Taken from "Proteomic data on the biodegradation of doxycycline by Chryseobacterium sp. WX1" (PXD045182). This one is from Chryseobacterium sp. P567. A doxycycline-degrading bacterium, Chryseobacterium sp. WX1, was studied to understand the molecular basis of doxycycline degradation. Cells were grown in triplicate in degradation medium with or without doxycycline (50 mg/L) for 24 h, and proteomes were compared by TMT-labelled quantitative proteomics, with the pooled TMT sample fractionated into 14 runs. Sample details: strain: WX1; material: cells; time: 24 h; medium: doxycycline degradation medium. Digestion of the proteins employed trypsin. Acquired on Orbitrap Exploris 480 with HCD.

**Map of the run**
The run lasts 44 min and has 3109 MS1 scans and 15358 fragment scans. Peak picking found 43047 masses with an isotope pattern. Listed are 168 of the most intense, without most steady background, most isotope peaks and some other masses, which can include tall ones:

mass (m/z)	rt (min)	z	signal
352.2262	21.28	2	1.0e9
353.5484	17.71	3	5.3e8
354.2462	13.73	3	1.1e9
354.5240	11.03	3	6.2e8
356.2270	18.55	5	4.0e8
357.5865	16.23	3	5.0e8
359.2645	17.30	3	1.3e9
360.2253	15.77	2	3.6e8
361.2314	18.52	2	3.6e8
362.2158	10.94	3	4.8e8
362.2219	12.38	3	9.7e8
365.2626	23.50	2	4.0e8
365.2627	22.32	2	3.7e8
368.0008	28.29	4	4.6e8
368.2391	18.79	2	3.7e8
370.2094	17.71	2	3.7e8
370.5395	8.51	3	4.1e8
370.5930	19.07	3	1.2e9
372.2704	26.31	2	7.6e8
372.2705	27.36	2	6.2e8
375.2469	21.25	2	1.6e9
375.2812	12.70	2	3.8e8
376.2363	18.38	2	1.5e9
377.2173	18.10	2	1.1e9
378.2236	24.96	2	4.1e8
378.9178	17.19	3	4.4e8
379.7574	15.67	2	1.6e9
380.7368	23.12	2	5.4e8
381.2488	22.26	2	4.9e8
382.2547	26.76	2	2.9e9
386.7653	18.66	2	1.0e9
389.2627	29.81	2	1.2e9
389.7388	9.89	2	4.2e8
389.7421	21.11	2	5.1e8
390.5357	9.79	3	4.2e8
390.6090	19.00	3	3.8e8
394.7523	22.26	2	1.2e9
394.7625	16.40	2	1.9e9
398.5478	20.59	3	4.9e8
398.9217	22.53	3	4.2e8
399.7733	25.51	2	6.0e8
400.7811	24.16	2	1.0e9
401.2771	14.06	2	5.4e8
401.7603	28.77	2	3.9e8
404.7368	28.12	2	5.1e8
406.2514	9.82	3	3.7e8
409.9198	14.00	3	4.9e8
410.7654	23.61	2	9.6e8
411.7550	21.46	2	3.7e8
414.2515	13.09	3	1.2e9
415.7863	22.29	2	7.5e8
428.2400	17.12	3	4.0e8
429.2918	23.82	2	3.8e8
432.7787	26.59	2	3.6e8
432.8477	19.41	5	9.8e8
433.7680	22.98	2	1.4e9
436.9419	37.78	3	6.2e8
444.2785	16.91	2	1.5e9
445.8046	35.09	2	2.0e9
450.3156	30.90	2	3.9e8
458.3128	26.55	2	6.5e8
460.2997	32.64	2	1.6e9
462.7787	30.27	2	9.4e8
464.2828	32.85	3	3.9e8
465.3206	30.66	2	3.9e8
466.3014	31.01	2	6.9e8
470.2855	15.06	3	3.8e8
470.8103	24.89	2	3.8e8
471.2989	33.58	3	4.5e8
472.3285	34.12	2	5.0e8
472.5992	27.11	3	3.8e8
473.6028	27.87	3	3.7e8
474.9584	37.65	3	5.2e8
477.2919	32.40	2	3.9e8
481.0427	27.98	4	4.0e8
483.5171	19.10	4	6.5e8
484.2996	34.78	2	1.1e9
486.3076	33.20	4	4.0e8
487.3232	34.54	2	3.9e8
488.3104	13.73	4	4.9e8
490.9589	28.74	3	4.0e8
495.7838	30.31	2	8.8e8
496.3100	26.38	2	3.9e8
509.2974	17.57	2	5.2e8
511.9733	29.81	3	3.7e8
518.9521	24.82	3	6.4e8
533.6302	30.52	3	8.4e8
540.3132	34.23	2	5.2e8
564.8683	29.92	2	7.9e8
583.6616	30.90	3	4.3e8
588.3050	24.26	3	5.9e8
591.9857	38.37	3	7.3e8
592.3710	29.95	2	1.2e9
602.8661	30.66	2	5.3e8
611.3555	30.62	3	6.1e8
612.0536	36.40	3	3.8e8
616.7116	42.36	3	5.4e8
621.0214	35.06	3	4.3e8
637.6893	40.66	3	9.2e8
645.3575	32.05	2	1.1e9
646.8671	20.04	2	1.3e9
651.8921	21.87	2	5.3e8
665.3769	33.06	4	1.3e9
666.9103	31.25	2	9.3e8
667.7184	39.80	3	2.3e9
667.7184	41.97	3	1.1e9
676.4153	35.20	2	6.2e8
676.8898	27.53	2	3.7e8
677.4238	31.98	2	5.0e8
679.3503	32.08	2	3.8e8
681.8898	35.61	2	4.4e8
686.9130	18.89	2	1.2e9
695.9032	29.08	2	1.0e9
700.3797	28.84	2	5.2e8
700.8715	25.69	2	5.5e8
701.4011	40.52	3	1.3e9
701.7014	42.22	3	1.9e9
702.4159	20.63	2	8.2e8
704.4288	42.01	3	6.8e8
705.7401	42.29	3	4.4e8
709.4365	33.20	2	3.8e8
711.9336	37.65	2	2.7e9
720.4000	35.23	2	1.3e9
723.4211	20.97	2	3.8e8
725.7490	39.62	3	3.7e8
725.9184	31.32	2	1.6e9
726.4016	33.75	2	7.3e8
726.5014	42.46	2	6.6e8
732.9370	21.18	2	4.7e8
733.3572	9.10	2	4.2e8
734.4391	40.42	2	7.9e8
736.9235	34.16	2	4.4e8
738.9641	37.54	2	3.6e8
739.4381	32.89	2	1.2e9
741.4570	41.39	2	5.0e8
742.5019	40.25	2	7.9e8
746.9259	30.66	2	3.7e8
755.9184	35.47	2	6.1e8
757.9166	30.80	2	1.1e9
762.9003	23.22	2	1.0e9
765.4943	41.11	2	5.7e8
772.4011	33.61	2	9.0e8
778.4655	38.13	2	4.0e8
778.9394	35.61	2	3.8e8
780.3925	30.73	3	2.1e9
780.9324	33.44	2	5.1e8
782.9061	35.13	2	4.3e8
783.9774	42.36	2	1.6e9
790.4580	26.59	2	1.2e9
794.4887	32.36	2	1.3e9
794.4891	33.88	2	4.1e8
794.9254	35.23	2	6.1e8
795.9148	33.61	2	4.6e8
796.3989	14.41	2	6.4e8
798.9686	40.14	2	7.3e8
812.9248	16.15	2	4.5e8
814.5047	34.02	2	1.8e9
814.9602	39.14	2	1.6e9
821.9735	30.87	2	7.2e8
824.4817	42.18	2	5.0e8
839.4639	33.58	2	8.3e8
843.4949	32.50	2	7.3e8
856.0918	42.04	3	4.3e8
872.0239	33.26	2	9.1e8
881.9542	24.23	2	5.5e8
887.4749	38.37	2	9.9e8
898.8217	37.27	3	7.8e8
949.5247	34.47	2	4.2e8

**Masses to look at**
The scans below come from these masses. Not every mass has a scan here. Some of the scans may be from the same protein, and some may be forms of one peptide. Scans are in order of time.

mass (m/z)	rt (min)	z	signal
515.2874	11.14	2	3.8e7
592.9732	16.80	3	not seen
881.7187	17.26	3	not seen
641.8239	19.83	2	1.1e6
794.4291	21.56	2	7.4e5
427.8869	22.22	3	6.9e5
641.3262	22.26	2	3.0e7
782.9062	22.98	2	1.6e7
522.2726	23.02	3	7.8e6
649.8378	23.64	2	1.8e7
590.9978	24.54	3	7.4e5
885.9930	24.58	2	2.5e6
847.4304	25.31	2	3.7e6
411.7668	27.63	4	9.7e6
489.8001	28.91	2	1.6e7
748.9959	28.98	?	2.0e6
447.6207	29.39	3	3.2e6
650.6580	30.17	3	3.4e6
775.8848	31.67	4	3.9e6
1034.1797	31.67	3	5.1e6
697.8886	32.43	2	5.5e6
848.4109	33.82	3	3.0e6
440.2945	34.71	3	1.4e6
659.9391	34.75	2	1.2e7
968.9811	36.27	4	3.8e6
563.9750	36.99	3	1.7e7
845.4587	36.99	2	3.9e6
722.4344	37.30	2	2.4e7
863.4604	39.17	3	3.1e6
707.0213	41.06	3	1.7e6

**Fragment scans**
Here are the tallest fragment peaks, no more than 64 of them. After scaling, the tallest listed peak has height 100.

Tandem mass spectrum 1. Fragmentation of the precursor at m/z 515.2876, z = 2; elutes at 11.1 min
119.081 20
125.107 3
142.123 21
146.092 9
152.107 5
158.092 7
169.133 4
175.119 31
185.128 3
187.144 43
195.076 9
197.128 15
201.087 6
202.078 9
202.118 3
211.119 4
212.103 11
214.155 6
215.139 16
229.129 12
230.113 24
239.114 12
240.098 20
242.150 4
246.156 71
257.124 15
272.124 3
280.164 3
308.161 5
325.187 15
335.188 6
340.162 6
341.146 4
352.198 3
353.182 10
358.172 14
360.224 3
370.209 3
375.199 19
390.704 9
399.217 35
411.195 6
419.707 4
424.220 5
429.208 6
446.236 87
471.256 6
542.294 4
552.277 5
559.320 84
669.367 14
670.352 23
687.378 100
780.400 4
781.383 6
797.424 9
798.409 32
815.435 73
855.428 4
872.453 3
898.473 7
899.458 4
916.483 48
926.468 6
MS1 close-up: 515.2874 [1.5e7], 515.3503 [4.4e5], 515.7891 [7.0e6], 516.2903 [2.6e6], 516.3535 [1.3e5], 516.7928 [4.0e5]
Proposed sequence: ITQQIAEAR
Estimated probability: 0.99
Peaks accounted for: 687.38 is y6+; 446.24 is y4+; 559.32 is y5+; 815.44 is y7+; 246.16 is y2+; 916.48 is y8+; 187.14 is a2+; 399.22 is y7-H2O++; 798.41 is y7-NH3+; 175.12 is y1+; 230.11 is internal TQ; 670.35 is y6-NH3+; 375.20 is y3+; 215.14 is b2+; 197.13 is b2-H2O+; 257.12 is internal QQ; 325.19 is b3-H2O+; 358.17 is y3-NH3+; 669.37 is y6-H2O+; 229.13 is y2-NH3+; 212.10 is internal TQ-H2O; 797.42 is y7-H2O+; 898.47 is y8-H2O+; 158.09 is y1-NH3+; 214.16 is internal QI-CO; 471.26 is b4+; 429.21 is y4-NH3+; 201.09 is internal AE; 335.19 is y6-H2O++; 899.46 is y8-NH3+; 542.29 is y5-NH3+; 242.15 is internal QI; 202.12 is internal TQ-CO; 370.21 is internal QQI; 185.13 is internal IA; 280.16 is y5++; 272.12 is internal AEA

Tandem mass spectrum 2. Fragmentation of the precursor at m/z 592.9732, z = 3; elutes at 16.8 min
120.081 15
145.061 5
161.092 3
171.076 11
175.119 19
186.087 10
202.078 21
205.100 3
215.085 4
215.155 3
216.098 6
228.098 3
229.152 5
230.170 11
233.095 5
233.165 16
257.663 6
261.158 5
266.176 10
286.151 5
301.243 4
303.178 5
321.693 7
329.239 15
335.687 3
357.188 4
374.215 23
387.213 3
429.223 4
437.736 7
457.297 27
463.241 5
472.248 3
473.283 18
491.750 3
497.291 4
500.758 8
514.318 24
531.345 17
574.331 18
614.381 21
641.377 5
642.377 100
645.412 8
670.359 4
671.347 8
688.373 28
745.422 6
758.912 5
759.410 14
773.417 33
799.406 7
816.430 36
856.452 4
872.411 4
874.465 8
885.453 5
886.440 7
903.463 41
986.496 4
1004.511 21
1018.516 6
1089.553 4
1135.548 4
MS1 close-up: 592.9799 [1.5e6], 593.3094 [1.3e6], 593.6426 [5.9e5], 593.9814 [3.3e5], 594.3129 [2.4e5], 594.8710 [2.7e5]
Proposed sequence: (tmt)-VQGQMTSGANTVAQR
Estimated probability: 0.90
Peaks accounted for: 642.38 is b4+; 903.46 is y9+; 816.43 is y8+; 773.42 is b5+; 688.37 is y6+; 457.30 is b2+; 514.32 is b3+; 374.22 is y3+; 1004.51 is y10+; 614.38 is a4+; 175.12 is y1+; 473.28 is y4+; 574.33 is y5+; 329.24 is b1+; 759.41 is y7+; 230.17 is tag ion; 186.09 is internal QG; 874.47 is b6+; 671.35 is y6-NH3+; 886.44 is y9-NH3+; 799.41 is y8-NH3+; 216.10 is internal NT; 1018.52 is b8+; 745.42 is a5+; 303.18 is y2+; 885.45 is y9-H2O+; 286.15 is y2-NH3+; 233.10 is internal MT; 145.06 is internal SG; 301.24 is a1+; 1135.55 is y11+; 670.36 is y6-H2O+; 215.09 is internal MT-H2O; 1089.55 is b9+; 357.19 is y3-NH3+; 856.45 is b6-H2O+; 497.29 is b3-NH3+; 986.50 is y10-H2O+; 335.69 is y6-H2O++; 205.10 is internal MT-CO

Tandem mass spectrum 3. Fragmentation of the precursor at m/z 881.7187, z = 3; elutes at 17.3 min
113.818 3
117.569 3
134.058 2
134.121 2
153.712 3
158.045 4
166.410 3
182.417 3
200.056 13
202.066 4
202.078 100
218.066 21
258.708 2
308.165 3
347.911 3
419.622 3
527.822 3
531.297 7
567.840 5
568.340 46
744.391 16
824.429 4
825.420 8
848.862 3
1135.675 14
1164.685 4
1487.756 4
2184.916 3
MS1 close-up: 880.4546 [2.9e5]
Proposed sequence: not identified

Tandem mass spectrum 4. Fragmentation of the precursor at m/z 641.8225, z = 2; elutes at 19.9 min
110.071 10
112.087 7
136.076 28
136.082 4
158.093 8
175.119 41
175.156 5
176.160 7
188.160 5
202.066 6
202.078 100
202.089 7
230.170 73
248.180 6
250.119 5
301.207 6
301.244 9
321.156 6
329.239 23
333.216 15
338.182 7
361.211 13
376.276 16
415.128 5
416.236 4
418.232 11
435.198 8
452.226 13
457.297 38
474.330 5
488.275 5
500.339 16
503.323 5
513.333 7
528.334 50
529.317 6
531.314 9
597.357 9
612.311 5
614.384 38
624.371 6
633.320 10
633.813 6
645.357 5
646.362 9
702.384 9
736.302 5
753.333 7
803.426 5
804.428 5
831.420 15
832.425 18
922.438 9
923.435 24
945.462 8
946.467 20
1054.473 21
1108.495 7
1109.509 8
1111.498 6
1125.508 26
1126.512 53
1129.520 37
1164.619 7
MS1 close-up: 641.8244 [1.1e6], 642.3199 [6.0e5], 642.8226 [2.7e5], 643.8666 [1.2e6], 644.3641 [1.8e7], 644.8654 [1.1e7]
Proposed sequence: (tmt)-MGLNGENYR
Estimated probability: 0.99
Peaks accounted for: 230.17 is tag ion; 175.12 is y1+; 136.08 is immonium Y; 831.42 is b6+; 333.22 is a1+; 361.21 is b1+; 452.23 is y3+; 418.23 is b2+; 633.32 is p-NH3++; 922.44 is y8+; 702.38 is b5+; 531.31 is b3+; 945.46 is b7+; 158.09 is y1-NH3+; 435.20 is y3-NH3+; 338.18 is y2+; 112.09 is immonium R-NH3; 321.16 is y2-NH3+; 645.36 is b4+; 503.32 is a3+; 803.43 is a6+

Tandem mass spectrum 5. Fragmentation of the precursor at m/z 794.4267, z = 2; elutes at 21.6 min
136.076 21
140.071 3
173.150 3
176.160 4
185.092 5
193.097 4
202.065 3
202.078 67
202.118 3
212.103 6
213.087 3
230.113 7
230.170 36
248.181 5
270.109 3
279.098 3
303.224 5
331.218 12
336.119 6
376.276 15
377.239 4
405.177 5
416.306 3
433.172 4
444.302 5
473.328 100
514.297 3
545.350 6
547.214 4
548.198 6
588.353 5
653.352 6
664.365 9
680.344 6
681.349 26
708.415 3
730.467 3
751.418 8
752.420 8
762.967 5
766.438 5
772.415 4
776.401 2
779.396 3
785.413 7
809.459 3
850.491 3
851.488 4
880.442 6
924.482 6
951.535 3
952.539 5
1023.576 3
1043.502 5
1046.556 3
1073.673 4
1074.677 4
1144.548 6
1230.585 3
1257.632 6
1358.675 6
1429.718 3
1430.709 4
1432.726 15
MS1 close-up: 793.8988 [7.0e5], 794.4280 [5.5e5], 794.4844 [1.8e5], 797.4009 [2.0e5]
Proposed sequence: (tmt)-TITYTDC(cam)QK(tmt)
Estimated probability: 0.99
Peaks accounted for: 230.17 is tag ion; 136.08 is immonium Y; 376.28 is y1+; 331.22 is b1+; 664.37 is y3+; 785.41 is p-H2O++; 1144.55 is y7+; 880.44 is y5+; 924.48 is b6+; 545.35 is b3+; 1257.63 is y8+; 1043.50 is y6+; 444.30 is b2+; 303.22 is a1+; 708.42 is b4+; 416.31 is a2+; 779.40 is y4+; 809.46 is b5+

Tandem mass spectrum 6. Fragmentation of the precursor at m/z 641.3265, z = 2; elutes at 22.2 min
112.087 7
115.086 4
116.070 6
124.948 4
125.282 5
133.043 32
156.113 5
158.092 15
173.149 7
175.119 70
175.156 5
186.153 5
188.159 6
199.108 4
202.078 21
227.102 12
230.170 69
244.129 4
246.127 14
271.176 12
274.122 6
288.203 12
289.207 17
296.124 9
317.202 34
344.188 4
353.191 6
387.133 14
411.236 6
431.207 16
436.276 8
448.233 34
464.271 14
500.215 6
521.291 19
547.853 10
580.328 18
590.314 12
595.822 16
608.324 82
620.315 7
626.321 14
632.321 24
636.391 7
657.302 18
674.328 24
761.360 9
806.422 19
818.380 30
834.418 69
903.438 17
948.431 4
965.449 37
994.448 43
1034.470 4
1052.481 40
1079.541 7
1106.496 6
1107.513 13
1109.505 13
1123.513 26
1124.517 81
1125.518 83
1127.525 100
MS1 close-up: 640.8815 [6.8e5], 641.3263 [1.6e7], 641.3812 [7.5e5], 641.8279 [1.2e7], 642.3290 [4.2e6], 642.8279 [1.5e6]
Proposed sequence: (tmt)-SFGSPEC(cam)IR
Estimated probability: 0.99
Peaks accounted for: 608.32 is b4+; 175.12 is y1+; 230.17 is tag ion; 834.42 is b6+; 994.45 is b7+; 965.45 is y8+; 448.23 is y3+; 317.20 is b1+; 133.04 is immonium C(cam); 818.38 is y7+; 674.33 is y5+; 632.32 is p-H2O++; 806.42 is a6+; 521.29 is b3+; 657.30 is y5-NH3+; 580.33 is a4+; 289.21 is a1+; 431.21 is y3-NH3+; 158.09 is y1-NH3+; 387.13 is internal PEC(cam); 246.13 is internal C(cam)I-CO; 464.27 is b2+; 271.18 is y2-NH3+; 288.20 is y2+; 227.10 is internal PE; 590.31 is b4-H2O+; 761.36 is y6+; 436.28 is a2+; 112.09 is immonium R-NH3; 500.22 is internal PEC(cam)I; 274.12 is internal C(cam)I; 948.43 is y8-NH3+; 199.11 is internal PE-CO

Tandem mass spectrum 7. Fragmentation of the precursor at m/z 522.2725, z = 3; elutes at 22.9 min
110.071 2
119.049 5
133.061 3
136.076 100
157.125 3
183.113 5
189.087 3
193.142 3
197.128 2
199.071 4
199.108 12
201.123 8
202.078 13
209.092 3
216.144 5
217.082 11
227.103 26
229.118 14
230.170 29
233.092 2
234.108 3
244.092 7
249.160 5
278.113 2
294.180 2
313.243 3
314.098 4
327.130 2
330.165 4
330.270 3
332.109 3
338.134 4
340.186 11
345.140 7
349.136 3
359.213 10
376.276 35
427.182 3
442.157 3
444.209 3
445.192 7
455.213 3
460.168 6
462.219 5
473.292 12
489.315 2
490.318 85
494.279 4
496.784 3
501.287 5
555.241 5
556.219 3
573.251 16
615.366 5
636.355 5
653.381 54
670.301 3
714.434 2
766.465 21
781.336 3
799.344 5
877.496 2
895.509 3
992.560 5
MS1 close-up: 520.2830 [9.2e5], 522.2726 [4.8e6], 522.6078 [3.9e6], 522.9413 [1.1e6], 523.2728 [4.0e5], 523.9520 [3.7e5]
Proposed sequence: LDTDQPELYNK(tmt)
Estimated probability: 0.99
Peaks accounted for: 136.08 is immonium Y; 490.32 is y2+; 653.38 is y3+; 376.28 is y1+; 230.17 is tag ion; 227.10 is internal PE; 766.47 is y4+; 573.25 is b5+; 229.12 is b2+; 473.29 is y2-NH3+; 199.11 is internal PE-CO; 217.08 is internal DT; 340.19 is internal PEL; 201.12 is a2+; 445.19 is b4+; 244.09 is internal DQ; 345.14 is internal TDQ; 460.17 is internal DTDQ; 555.24 is b5-H2O+; 636.36 is y3-NH3+; 799.34 is b7+; 992.56 is y6+; 330.17 is b3+; 199.07 is internal DT-H2O; 314.10 is internal DTD-H2O; 895.51 is y5+; 427.18 is b4-H2O+; 189.09 is internal DT-CO; 496.78 is y6++; 670.30 is b6+; 209.09 is internal PE-H2O; 781.34 is b7-H2O+; 332.11 is internal DTD; 556.22 is b5-NH3+; 278.11 is internal YN; 877.50 is y5-H2O+; 327.13 is internal TDQ-H2O

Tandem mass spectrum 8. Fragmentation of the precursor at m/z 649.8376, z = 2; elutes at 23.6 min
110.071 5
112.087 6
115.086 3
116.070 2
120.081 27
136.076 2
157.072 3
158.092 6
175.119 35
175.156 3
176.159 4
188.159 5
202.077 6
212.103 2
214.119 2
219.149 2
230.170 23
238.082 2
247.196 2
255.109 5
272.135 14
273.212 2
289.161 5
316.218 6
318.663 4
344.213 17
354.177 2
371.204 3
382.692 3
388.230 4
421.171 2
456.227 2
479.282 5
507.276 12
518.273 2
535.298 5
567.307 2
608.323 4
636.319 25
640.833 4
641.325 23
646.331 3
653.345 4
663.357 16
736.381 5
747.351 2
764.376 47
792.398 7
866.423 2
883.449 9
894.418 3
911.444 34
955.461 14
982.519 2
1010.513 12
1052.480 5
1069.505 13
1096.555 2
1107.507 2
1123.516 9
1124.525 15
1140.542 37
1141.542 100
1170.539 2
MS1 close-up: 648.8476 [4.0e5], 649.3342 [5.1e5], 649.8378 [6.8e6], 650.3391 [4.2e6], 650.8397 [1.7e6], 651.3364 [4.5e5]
Proposed sequence: (tmt)-NYEQFVNR
Estimated probability: 0.99
Peaks accounted for: 764.38 is b4+; 175.12 is y1+; 911.44 is b5+; 120.08 is immonium F; 636.32 is b3+; 230.17 is tag ion; 641.33 is p-NH3++; 344.21 is b1+; 663.36 is y5+; 272.14 is y2-NH3+; 955.46 is y7+; 1010.51 is b6+; 507.28 is b2+; 883.45 is a5+; 792.40 is y6+; 158.09 is y1-NH3+; 316.22 is a1+; 112.09 is immonium R-NH3; 289.16 is y2+; 736.38 is a4+; 479.28 is a2+; 535.30 is y4+; 388.23 is y3+; 608.32 is a3+; 640.83 is p-H2O++; 894.42 is b5-NH3+; 371.20 is y3-NH3+; 646.33 is y5-NH3+; 136.08 is immonium Y; 421.17 is internal YEQ; 982.52 is a6+; 214.12 is internal VN; 747.35 is b4-NH3+; 518.27 is y4-NH3+

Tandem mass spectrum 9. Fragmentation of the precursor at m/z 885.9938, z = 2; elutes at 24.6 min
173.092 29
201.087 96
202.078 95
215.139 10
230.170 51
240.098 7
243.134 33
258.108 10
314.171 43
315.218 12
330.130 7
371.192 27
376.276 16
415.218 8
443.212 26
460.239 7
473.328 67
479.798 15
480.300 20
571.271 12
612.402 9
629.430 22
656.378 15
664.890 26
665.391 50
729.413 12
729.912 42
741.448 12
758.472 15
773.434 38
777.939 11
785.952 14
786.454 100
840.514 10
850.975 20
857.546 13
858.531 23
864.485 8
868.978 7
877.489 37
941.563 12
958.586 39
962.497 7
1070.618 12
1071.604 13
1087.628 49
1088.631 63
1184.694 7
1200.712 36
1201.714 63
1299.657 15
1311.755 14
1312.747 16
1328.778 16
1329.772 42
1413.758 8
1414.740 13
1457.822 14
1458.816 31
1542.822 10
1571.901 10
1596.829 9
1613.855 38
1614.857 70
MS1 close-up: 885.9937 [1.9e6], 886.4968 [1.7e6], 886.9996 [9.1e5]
Proposed sequence: AELEQLETVERPK(tmt)
Estimated probability: 0.99
Peaks accounted for: 201.09 is b2+; 473.33 is y2+; 1088.63 is y7+ isotope; 230.17 is tag ion; 1087.63 is y7+; 314.17 is b3+; 958.59 is y6+; 877.49 is p-NH3++; 1200.71 is y8+; 243.13 is internal EL; 173.09 is a2+; 371.19 is internal LEQ; 664.89 is y9++; 443.21 is b4+; 629.43 is y3+; 1312.75 is y9-NH3+ isotope; 376.28 is y1+; 1328.78 is y9+; 479.80 is y6++; 758.47 is y4+; 656.38 is y9-NH3++; 1457.82 is y10+; 785.95 is y11++; 1311.76 is y9-NH3+; 857.55 is y5+; 941.56 is y6-NH3+; 571.27 is b5+; 729.41 is y10++; 741.45 is y4-NH3+; 840.51 is y5-NH3+; 258.11 is internal EQ; 215.14 is internal EL-CO; 612.40 is y3-NH3+; 415.22 is a4+; 240.10 is internal EQ-H2O

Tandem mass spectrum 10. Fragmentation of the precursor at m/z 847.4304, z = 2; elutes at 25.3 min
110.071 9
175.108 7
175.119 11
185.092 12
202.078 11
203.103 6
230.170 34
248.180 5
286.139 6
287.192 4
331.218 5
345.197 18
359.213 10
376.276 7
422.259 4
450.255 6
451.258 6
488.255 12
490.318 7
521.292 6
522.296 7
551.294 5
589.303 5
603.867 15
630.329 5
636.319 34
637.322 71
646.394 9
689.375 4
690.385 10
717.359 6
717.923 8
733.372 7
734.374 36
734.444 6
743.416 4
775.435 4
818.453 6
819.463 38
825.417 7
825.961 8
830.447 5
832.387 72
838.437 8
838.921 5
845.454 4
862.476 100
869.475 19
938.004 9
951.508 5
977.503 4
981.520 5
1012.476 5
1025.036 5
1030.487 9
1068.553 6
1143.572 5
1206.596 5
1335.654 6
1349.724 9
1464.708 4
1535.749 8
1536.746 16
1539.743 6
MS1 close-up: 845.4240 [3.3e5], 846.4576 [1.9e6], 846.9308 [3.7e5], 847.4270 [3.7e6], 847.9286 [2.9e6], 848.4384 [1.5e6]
Proposed sequence: (tmt)-EETQDPTIFQTR
Estimated probability: 0.99
Peaks accounted for: 862.48 is y7+; 832.39 is b5+; 230.17 is tag ion; 488.26 is b2+; 175.12 is y1+; 359.21 is b1+; 1030.49 is b7+; 717.36 is b4+; 1335.65 is y11+; 589.30 is b3+; 1143.57 is b8+; 331.22 is a1+; 838.92 is p-NH3++; 551.29 is y4+; 1012.48 is b7-H2O+; 977.50 is y8+; 845.45 is y7-NH3+

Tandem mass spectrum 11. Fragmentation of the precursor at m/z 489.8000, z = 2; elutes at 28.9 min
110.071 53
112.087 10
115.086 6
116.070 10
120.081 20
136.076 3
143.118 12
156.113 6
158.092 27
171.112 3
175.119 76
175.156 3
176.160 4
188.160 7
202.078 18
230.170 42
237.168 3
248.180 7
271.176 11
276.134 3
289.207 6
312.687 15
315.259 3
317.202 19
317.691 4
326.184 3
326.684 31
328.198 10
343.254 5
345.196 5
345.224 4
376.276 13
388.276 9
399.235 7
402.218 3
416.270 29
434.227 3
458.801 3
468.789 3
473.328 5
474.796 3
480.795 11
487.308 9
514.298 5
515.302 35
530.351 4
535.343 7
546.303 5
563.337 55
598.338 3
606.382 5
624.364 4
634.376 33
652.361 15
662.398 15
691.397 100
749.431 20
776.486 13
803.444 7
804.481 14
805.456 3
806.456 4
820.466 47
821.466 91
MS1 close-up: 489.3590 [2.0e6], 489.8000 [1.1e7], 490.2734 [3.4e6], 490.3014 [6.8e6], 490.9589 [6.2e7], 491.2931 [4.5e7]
Proposed sequence: (tmt)-SVFAGLR
Estimated probability: 0.98
Peaks accounted for: 691.40 is b5+; 175.12 is y1+; 563.34 is b3+; 230.17 is tag ion; 634.38 is b4+; 416.27 is b2+; 158.09 is y1-NH3+; 120.08 is immonium F; 317.20 is b1+; 662.40 is y6+; 804.48 is b6+; 776.49 is a6+; 143.12 is internal GL-CO; 271.18 is y2-NH3+; 480.80 is p-H2O++; 328.20 is y3-NH3+; 112.09 is immonium R-NH3; 388.28 is a2+; 535.34 is a3+; 399.24 is y4-NH3+; 289.21 is a1+; 546.30 is y5-NH3+; 606.38 is a4+; 345.22 is y3+; 276.13 is internal FAG; 171.11 is internal GL

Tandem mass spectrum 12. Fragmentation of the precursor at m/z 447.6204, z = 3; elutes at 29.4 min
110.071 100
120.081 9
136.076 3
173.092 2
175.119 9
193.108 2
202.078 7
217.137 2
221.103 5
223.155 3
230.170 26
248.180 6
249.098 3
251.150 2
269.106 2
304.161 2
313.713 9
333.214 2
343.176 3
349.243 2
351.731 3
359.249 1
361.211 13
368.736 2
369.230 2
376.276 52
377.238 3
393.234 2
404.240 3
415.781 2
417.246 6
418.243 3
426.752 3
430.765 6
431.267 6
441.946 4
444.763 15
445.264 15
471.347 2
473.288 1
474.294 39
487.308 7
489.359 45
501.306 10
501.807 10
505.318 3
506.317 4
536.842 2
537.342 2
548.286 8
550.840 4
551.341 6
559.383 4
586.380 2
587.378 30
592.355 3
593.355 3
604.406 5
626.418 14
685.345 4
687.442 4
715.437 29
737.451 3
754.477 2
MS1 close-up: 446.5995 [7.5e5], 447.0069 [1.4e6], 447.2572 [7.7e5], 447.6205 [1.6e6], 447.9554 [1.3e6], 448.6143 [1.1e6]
Proposed sequence: (tmt)-MLIQHLK(tmt)
Estimated probability: 0.99
Peaks accounted for: 110.07 is immonium H; 376.28 is y1+; 489.36 is y2+; 474.29 is b2+; 587.38 is b3+; 715.44 is b4+; 230.17 is tag ion; 626.42 is y3+; 361.21 is b1+; 313.71 is y3++; 687.44 is a4+; 441.95 is p-NH3+++; 559.38 is a3+; 737.45 is y4-NH3+; 426.75 is b5++; 223.16 is internal HL-CO; 418.24 is b5-NH3++; 251.15 is internal HL; 369.23 is y4-NH3++; 333.21 is a1+; 754.48 is y4+; 471.35 is y2-H2O+; 359.25 is y1-NH3+

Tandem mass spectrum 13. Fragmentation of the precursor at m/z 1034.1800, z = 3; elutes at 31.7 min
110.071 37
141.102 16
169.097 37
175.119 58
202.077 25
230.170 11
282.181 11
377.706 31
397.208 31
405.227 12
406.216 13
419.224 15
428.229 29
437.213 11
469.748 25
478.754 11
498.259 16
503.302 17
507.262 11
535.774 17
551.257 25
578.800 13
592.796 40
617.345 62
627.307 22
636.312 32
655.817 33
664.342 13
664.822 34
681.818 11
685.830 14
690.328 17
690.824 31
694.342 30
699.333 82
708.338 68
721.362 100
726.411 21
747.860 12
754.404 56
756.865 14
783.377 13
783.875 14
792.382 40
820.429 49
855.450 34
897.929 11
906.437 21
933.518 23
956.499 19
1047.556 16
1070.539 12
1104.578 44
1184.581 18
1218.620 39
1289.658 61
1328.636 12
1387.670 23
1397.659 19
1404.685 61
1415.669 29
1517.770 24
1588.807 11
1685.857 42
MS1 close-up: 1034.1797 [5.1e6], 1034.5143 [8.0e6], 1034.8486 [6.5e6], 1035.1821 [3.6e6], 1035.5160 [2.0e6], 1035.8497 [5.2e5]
Proposed sequence: (tmt)-TATNHTTGGNSGSPALDANGNLVGLNFDR
Estimated probability: 0.99
Peaks accounted for: 721.36 is y6+; 699.33 is b13-H2O++; 708.34 is b13++; 617.35 is b4+; 1404.69 is y13+; 1289.66 is y12+; 175.12 is y1+; 754.40 is b5+; 820.43 is y7+; 1104.58 is y10+; 1685.86 is y16+; 792.38 is b15++; 592.80 is b10++; 1218.62 is y11+; 169.10 is internal PA; 110.07 is immonium H; 664.82 is b12++; 855.45 is b6+; 655.82 is b12-H2O++; 636.31 is b11++; 397.21 is internal PALD; 377.71 is b5++; 1415.67 is b13+; 428.23 is b6++; 469.75 is b7-H2O++; 551.26 is y4+; 1517.77 is y14+; 1387.67 is y13-NH3+; 933.52 is y8+; 627.31 is b11-H2O++; 906.44 is b17++; 726.41 is a5+; 1397.66 is b13-H2O+; 956.50 is b7+; 1184.58 is b10+; 535.77 is b9++; 503.30 is b3+; 498.26 is b8-H2O++; 141.10 is internal PA-CO; 1047.56 is y9+; 419.22 is b6-H2O++; 756.87 is b14++; 783.88 is b15-NH3++; 664.34 is y5+; 783.38 is b15-H2O++; 1070.54 is b9+; 1328.64 is b12+; 747.86 is b14-H2O++; 478.75 is b7++; 437.21 is y3+; 1588.81 is y15+; 507.26 is b8++; 282.18 is internal PAL; 897.93 is b17-NH3++; 230.17 is tag ion

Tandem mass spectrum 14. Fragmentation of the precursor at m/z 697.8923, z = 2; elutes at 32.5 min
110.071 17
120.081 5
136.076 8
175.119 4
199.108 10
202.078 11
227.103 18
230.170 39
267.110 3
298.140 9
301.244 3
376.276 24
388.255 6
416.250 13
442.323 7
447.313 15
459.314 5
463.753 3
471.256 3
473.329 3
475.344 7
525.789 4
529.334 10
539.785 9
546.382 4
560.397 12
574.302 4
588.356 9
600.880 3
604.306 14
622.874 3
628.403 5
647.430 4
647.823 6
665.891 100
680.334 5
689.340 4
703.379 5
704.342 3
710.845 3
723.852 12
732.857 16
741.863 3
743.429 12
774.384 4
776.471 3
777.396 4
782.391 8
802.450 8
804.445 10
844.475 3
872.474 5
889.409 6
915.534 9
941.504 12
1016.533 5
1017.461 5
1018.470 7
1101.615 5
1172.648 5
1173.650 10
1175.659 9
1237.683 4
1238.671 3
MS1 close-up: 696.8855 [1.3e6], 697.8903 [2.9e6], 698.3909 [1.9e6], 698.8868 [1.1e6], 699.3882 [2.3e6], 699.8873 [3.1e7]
Proposed sequence: (tmt)-WIVDEM(ox)K(tmt)
Estimated probability: 0.55
Other candidates: (tmt)-WLVDEM(ox)K(tmt) [0.30]
These differ only by I and L, which have the same mass.
Peaks accounted for, taking the likeliest candidate: 665.89 is p-CH4SO++; 230.17 is tag ion; 376.28 is y1+; 416.25 is b1+; 743.43 is b4+; 529.33 is b2+; 915.53 is y6-CH4SO+; 588.36 is y3-CH4SO+; 802.45 is y5-CH4SO+; 388.26 is a1+; 628.40 is b3+; 703.38 is y4-CH4SO+; 872.47 is b5+; 459.31 is y2-CH4SO+; 844.48 is a5+

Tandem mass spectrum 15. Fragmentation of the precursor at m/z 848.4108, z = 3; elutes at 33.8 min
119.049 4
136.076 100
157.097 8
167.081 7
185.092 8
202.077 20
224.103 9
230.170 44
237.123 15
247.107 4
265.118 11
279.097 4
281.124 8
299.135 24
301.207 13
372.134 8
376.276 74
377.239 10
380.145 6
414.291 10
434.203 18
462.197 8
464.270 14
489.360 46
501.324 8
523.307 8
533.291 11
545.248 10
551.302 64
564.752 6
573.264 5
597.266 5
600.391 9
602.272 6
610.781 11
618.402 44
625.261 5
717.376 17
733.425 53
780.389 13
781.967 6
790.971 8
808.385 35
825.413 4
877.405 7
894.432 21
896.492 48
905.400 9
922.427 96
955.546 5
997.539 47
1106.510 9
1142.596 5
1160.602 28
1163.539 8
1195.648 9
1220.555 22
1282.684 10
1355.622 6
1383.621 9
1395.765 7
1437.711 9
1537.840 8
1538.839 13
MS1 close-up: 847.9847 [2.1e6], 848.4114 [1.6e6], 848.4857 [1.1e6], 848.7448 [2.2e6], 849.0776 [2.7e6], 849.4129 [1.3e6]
Proposed sequence: (tmt)-FSSPC(cam)NPSGGYYTYDELK(tmt)
Estimated probability: 0.99
Peaks accounted for: 136.08 is immonium Y; 922.43 is b6+; 376.28 is y1+; 551.30 is b3+; 733.43 is y4+; 896.49 is y5+; 997.54 is y6+; 489.36 is y2+; 230.17 is tag ion; 618.40 is y3+; 808.39 is b5+; 1160.60 is y7+; 299.14 is internal NPS; 1220.56 is b10+; 894.43 is a6+; 237.12 is internal YT-CO; 464.27 is b2+; 780.39 is a5+; 533.29 is b3-H2O+; 265.12 is internal YT; 377.24 is b1+; 600.39 is y3-H2O+; 1437.71 is y10+; 1383.62 is b11+; 905.40 is b6-NH3+; 1106.51 is b8+; 462.20 is internal PSGGY; 157.10 is internal SP-CO; 1163.54 is b9+; 372.13 is internal PC(cam)N; 281.12 is internal NPS-H2O; 523.31 is a3+; 185.09 is internal SP; 167.08 is internal SP-H2O; 380.15 is internal TYD; 1355.62 is a11+; 625.26 is internal PSGGYY; 1142.60 is y7-H2O+; 247.11 is internal YT-H2O; 279.10 is internal YD

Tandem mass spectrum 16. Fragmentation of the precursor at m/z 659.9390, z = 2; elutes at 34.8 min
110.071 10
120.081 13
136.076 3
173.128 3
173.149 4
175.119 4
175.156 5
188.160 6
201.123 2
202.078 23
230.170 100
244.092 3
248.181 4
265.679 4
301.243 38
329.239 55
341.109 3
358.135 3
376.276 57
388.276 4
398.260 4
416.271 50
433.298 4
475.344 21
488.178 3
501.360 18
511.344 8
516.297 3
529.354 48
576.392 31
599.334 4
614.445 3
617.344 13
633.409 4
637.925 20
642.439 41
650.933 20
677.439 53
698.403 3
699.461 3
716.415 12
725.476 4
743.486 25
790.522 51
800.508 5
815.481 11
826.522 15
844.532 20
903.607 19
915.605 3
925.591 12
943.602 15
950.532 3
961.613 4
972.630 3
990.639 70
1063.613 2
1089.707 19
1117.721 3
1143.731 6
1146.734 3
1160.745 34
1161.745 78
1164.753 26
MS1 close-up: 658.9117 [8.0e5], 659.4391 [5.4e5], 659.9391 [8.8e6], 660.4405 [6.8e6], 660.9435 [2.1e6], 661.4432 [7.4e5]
Proposed sequence: (tmt)-VSILTTVK(tmt)
Estimated probability: 0.99
Peaks accounted for: 230.17 is tag ion; 990.64 is y7+; 376.28 is y1+; 329.24 is b1+; 677.44 is y4+; 790.52 is y5+; 416.27 is b2+; 529.35 is b3+; 642.44 is b4+; 301.24 is a1+; 576.39 is y3+; 743.49 is b5+; 475.34 is y2+; 650.93 is p-H2O++; 844.53 is b6+; 903.61 is y6+; 501.36 is a3+; 943.60 is b7+; 826.52 is b6-H2O+; 925.59 is b7-H2O+; 511.34 is b3-H2O+; 398.26 is b2-H2O+; 388.28 is a2+; 725.48 is b5-H2O+; 614.45 is a4+; 173.13 is internal SI-CO; 972.63 is y7-H2O+; 915.61 is a7+; 201.12 is internal SI

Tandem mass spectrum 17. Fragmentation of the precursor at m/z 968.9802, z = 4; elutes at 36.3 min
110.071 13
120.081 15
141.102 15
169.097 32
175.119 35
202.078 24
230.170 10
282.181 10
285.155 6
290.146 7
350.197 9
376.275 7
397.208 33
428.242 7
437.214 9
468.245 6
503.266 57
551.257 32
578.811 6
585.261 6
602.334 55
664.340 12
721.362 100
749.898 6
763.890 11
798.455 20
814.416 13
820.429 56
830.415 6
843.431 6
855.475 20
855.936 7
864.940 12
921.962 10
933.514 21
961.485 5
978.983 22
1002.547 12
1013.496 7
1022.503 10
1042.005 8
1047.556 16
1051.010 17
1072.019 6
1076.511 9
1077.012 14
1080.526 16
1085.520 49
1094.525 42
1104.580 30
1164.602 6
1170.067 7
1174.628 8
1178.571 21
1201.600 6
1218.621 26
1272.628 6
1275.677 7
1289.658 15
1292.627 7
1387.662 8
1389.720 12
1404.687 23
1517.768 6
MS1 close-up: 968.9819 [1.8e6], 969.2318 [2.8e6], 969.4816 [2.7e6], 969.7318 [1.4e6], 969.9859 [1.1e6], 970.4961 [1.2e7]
Compared with scan 13, the neutral mass is about 772.37 Da heavier. Recurring here: that scan's y7+, y8+, y9+, y10+, y11+, y12+, y13+ and y14+. Moved by the same mass, divided by the ion's charge: scan 13's b3+ to 1275.68 (b11+ here), b4+ to 1389.72 (b12+ here), b5++ to 763.89 (b13++ here), b6++ to 814.42 (b14++ here), b7++ to 864.94 (b15++ here).
Proposed sequence: (tmt)-TGDVPVGFTATNHTTGGNSGSPALDANGNLVGLNFDR
Estimated probability: 0.99
Peaks accounted for: 721.36 is y6+; 503.27 is b3+; 820.43 is y7+; 602.33 is b4+; 1085.52 is b21-H2O++; 1094.53 is b21++; 175.12 is y1+; 397.21 is internal PALD; 169.10 is internal PA; 551.26 is y4+; 1104.58 is y10+; 1218.62 is y11+; 1404.69 is y13+; 978.98 is b18++; 1178.57 is b23++; 933.51 is y8+; 798.46 is b6+; 855.48 is b7+; 1051.01 is b20++; 1047.56 is y9+; 120.08 is immonium F; 1289.66 is y12+; 141.10 is internal PA-CO; 814.42 is b14++; 110.07 is immonium H; 664.34 is y5+; 864.94 is b15++; 1389.72 is b12+; 1002.55 is b8+; 763.89 is b13++; 282.18 is internal PAL; 230.17 is tag ion; 921.96 is b17++; 1022.50 is b19++; 437.21 is y3+; 1387.66 is y13-NH3+; 1042.01 is b20-H2O++; 1174.63 is b10+; 1013.50 is b19-H2O++; 1170.07 is b23-NH3++; 1275.68 is b11+; 290.15 is y2+; 1292.63 is b25++; 855.94 is b15-H2O++; 843.43 is y16++; 468.25 is internal PALDA; 1272.63 is y12-NH3+; 1201.60 is y11-NH3+; 285.16 is internal GNL; 1517.77 is y14+

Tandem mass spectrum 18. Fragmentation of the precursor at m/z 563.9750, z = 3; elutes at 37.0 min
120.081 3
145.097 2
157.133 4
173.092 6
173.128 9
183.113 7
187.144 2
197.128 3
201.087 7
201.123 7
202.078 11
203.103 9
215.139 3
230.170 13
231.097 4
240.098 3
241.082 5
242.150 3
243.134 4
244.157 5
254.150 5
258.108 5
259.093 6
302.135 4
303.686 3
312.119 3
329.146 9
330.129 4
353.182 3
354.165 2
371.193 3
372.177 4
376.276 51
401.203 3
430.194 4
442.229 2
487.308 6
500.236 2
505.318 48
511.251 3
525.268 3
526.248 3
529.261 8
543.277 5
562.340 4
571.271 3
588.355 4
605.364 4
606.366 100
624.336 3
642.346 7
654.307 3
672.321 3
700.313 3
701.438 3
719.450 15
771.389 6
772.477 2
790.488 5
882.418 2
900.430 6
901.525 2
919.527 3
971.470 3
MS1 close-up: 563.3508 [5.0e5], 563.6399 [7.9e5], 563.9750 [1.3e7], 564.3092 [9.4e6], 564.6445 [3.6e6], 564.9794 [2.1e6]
Proposed sequence: VTAEQLEEAITEK(tmt)
Estimated probability: 0.99
Peaks accounted for: 606.37 is y3+; 376.28 is y1+; 505.32 is y2+; 719.45 is y4+; 230.17 is tag ion; 329.15 is internal AEQ; 173.13 is a2+; 203.10 is internal TE-CO; 529.26 is b5+; 201.09 is internal AE; 642.35 is b6+; 183.11 is b2-H2O+; 201.12 is b2+; 771.39 is b7+; 259.09 is internal EE; 173.09 is internal TA; 487.31 is y2-H2O+; 900.43 is b8+; 244.16 is y2-H2O++; 254.15 is b3-H2O+; 790.49 is y5+; 241.08 is internal EE-H2O; 258.11 is internal EQ; 243.13 is internal LE; 588.36 is y3-H2O+; 430.19 is internal TAEQ; 231.10 is internal TE; 330.13 is internal EEA; 372.18 is internal LEE; 302.14 is internal TAE; 401.20 is b4+; 371.19 is internal EQL; 919.53 is y6+; 353.18 is internal EQL-H2O; 303.69 is y3++; 242.15 is internal QL; 971.47 is b9+; 240.10 is internal EQ-H2O; 215.14 is internal IT; 197.13 is internal IT-H2O; 624.34 is b6-H2O+; 312.12 is internal EEA-H2O; 701.44 is y4-H2O+; 511.25 is b5-H2O+; 354.17 is internal LEE-H2O; 500.24 is internal EQLE; 442.23 is internal AEQL; 772.48 is y5-H2O+; 145.10 is internal TA-CO; 901.53 is y6-H2O+; 882.42 is b8-H2O+; 187.14 is internal IT-CO

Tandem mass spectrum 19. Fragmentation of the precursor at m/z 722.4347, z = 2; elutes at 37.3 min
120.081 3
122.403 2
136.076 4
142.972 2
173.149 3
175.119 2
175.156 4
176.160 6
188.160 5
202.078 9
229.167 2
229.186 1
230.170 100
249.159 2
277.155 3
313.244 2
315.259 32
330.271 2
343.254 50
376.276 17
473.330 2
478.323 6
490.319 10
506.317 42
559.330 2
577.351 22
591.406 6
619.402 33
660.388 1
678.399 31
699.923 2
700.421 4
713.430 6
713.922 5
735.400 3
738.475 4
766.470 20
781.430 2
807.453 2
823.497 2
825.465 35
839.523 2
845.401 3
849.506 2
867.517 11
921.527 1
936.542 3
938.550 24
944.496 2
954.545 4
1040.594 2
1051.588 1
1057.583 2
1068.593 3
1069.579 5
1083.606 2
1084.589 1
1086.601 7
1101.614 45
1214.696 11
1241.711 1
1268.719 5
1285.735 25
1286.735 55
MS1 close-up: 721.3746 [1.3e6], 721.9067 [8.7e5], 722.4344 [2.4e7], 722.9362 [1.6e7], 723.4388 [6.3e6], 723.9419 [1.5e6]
Proposed sequence: (tmt)-IYIFTSNK(tmt)
Estimated probability: 0.50
Other candidates: (tmt)-IYLFTSNK(tmt) [0.50]
These differ only by I and L, which have the same mass.
Peaks accounted for, taking the likeliest candidate: 230.17 is tag ion; 343.25 is b1+; 1101.61 is y7+; 506.32 is b2+; 825.47 is y5+; 619.40 is b3+; 315.26 is a1+; 678.40 is y4+; 938.55 is y6+; 577.35 is y3+; 766.47 is b4+; 376.28 is y1+; 867.52 is b5+; 490.32 is y2+; 591.41 is a3+; 478.32 is a2+; 713.43 is p-H2O++; 713.92 is p-NH3++; 954.55 is b6+; 738.48 is a4+; 136.08 is immonium Y; 1068.59 is b7+; 120.08 is immonium F; 277.16 is internal YI; 936.54 is b6-H2O+; 1083.61 is y7-H2O+; 249.16 is internal YI-CO; 807.45 is y5-H2O+; 849.51 is b5-H2O+; 839.52 is a5+; 1040.59 is a7+; 660.39 is y4-H2O+; 1084.59 is y7-NH3+; 921.53 is y6-NH3+

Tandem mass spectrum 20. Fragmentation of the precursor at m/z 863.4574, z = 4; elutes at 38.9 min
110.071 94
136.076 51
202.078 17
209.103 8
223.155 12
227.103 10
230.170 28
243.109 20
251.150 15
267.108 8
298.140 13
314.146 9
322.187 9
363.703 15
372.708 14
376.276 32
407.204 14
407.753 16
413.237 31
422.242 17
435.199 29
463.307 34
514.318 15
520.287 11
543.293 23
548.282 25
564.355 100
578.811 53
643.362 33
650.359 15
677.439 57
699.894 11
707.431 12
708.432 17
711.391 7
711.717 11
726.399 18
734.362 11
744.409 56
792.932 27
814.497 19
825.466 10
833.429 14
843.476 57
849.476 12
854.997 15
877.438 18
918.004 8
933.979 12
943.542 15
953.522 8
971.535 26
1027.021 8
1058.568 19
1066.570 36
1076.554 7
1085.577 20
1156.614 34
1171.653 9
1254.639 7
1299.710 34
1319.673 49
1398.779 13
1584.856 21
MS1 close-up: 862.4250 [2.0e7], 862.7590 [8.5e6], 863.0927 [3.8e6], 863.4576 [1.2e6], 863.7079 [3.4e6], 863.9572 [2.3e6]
Proposed sequence: (tmt)-QGVETVQNAYPEAHIWVGAIDEHLTSK(tmt)
Estimated probability: 0.98
Peaks accounted for: 564.36 is y3+; 110.07 is immonium H; 843.48 is b6+; 677.44 is y4+; 744.41 is b5+; 136.08 is immonium Y; 1319.67 is b10+; 1066.57 is y17++; 1156.61 is b9+; 1299.71 is y10+; 463.31 is y2+; 643.36 is b4+; 376.28 is y1+; 435.20 is internal PEAH; 230.17 is tag ion; 792.93 is y12++; 971.54 is b7+; 548.28 is internal PEAHI; 1584.86 is y12+; 243.11 is internal QN; 1085.58 is b8+; 1058.57 is y7+; 814.50 is y5+; 877.44 is b14++; 726.40 is b5-H2O+; 407.75 is y5++; 514.32 is b3+; 251.15 is internal HI; 650.36 is y10++; 943.54 is y6+; 1398.78 is y11+; 298.14 is internal PEA; 849.48 is y13++; 933.98 is b15++; 223.16 is y2-H2O++; 734.36 is internal PEAHIW; 699.89 is y11++; 227.10 is internal PE; 825.47 is b6-H2O+; 322.19 is internal AHI; 314.15 is internal QNA; 1171.65 is y8+; 953.52 is y15++; 209.10 is internal AH; 267.11 is internal EH; 1027.02 is b16++; 918.00 is y14++; 1076.55 is b17++; 1254.64 is b21++

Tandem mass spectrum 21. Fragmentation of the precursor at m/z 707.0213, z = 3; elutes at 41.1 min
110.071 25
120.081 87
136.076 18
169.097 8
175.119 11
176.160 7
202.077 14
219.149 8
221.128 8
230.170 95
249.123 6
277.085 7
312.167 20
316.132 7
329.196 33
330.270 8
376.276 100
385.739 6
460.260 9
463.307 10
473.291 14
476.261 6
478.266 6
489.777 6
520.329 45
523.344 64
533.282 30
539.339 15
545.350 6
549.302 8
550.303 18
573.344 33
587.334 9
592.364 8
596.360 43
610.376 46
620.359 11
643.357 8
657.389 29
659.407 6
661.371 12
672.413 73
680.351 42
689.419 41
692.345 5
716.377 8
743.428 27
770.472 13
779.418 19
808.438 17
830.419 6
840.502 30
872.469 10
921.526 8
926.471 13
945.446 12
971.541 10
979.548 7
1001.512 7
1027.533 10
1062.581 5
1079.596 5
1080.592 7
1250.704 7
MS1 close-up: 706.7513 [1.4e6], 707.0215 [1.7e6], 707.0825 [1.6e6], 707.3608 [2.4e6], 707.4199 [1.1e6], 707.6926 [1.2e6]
Proposed sequence: DK(tmt)NENDFTFVFGFPGR
Estimated probability: 0.99
Peaks accounted for: 230.17 is tag ion; 120.08 is immonium F; 680.35 is y6+; 329.20 is y3+; 533.28 is y5+; 312.17 is y3-NH3+; 779.42 is y7+; 473.29 is b2+; 945.45 is b6+; 175.12 is y1+; 1027.53 is y9+; 587.33 is b3+; 716.38 is b4+; 830.42 is b5+; 476.26 is y4+

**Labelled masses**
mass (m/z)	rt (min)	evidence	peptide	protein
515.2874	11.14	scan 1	ITQQIAEAR	greA
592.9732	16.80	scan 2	(tmt)-VQGQMTSGANTVAQR	Aminotransferase (A0A411DT94)
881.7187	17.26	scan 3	not assigned	-
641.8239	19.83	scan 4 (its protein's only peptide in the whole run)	(tmt)-MGLNGENYR	YigZ family protein (A0A411DPP1) (rests on one peptide)
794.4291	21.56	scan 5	(tmt)-TITYTDC(cam)QK(tmt)	Lipocalin-like domain-containing protein (A0A411DHZ4)
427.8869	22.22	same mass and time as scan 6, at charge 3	(tmt)-SFGSPEC(cam)IR	Aminotransferase (A0A411DT94)
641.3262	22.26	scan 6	(tmt)-SFGSPEC(cam)IR	Aminotransferase (A0A411DT94)
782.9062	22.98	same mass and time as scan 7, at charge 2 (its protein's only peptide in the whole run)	LDTDQPELYNK(tmt)	rimM (rests on one peptide)
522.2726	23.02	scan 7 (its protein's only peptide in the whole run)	LDTDQPELYNK(tmt)	rimM (rests on one peptide)
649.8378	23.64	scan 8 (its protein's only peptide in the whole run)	(tmt)-NYEQFVNR	Cyclic-phosphate processing Receiver domain-containing protein (A0A411DPP4) (rests on one peptide)
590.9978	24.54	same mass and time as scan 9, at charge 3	AELEQLETVERPK(tmt)	greA
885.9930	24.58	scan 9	AELEQLETVERPK(tmt)	greA
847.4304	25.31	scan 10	(tmt)-EETQDPTIFQTR	Lipocalin-like domain-containing protein (A0A411DHZ4)
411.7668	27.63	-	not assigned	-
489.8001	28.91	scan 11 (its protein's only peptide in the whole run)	(tmt)-SVFAGLR	Glycerol-3-phosphate dehydrogenase/oxidase (A0A411DNH3) (rests on one peptide)
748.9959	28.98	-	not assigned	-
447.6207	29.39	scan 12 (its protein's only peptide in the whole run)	(tmt)-MLIQHLK(tmt)	Transcriptional regulator (A0A411DI61) (rests on one peptide)
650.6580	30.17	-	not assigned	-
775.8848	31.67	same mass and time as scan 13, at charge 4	(tmt)-TATNHTTGGNSGSPALDANGNLVGLNFDR	Dipeptidyl-peptidase (A0A411DN70)
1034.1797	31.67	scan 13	(tmt)-TATNHTTGGNSGSPALDANGNLVGLNFDR	Dipeptidyl-peptidase (A0A411DN70)
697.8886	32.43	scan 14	(tmt)-WIVDEM(ox)K(tmt) (I or L uncertain)	Dipeptidyl-peptidase (A0A411DN70)
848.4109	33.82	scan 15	(tmt)-FSSPC(cam)NPSGGYYTYDELK(tmt)	Aminotransferase (A0A411DT94)
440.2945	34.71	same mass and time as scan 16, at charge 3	(tmt)-VSILTTVK(tmt)	greA
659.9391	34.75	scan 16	(tmt)-VSILTTVK(tmt)	greA
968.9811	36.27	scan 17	(tmt)-TGDVPVGFTATNHTTGGNSGSPALDANGNLVGLNFDR	Dipeptidyl-peptidase (A0A411DN70)
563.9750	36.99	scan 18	VTAEQLEEAITEK(tmt)	Aminotransferase (A0A411DT94)
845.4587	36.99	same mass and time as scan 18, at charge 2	VTAEQLEEAITEK(tmt)	Aminotransferase (A0A411DT94)
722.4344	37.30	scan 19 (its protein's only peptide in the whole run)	(tmt)-IYIFTSNK(tmt) (I or L uncertain)	SDR family NAD(P)-dependent oxidoreductase (A0AAD0YZP4) (rests on one peptide)
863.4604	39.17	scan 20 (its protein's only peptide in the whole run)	(tmt)-QGVETVQNAYPEAHIWVGAIDEHLTSK(tmt)	Uracil phosphoribosyltransferase (A0A411DK23) (rests on one peptide)
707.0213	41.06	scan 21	DK(tmt)NENDFTFVFGFPGR	Dipeptidyl-peptidase (A0A411DN70)

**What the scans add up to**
- Scans 1, 9 and 16: 3 peptides of Transcription elongation factor GreA (greA, A0A1Z3W8L1, Chryseobacterium indologenes). These scans cover residues 15-36 and 84-91 of its 156 residues.
- Scans 2, 6, 15 and 18: 4 peptides of Aminotransferase (EU348_21320, A0A411DT94, Chryseobacterium indologenes). These scans cover residues 152-164, 170-187, 262-276 and 364-372 of its 397 residues.
- Scans 5 and 10: 2 peptides of Lipocalin-like domain-containing protein (EU348_01905, A0A411DHZ4, Chryseobacterium indologenes). These scans cover residues 56-64 and 138-149 of its 158 residues.
- Scans 13, 14, 17 and 21: 4 peptides of Dipeptidyl-peptidase (EU348_11795, A0A411DN70, Chryseobacterium indologenes). These scans cover residues 254-269, 629-665 and 703-709 of its 712 residues.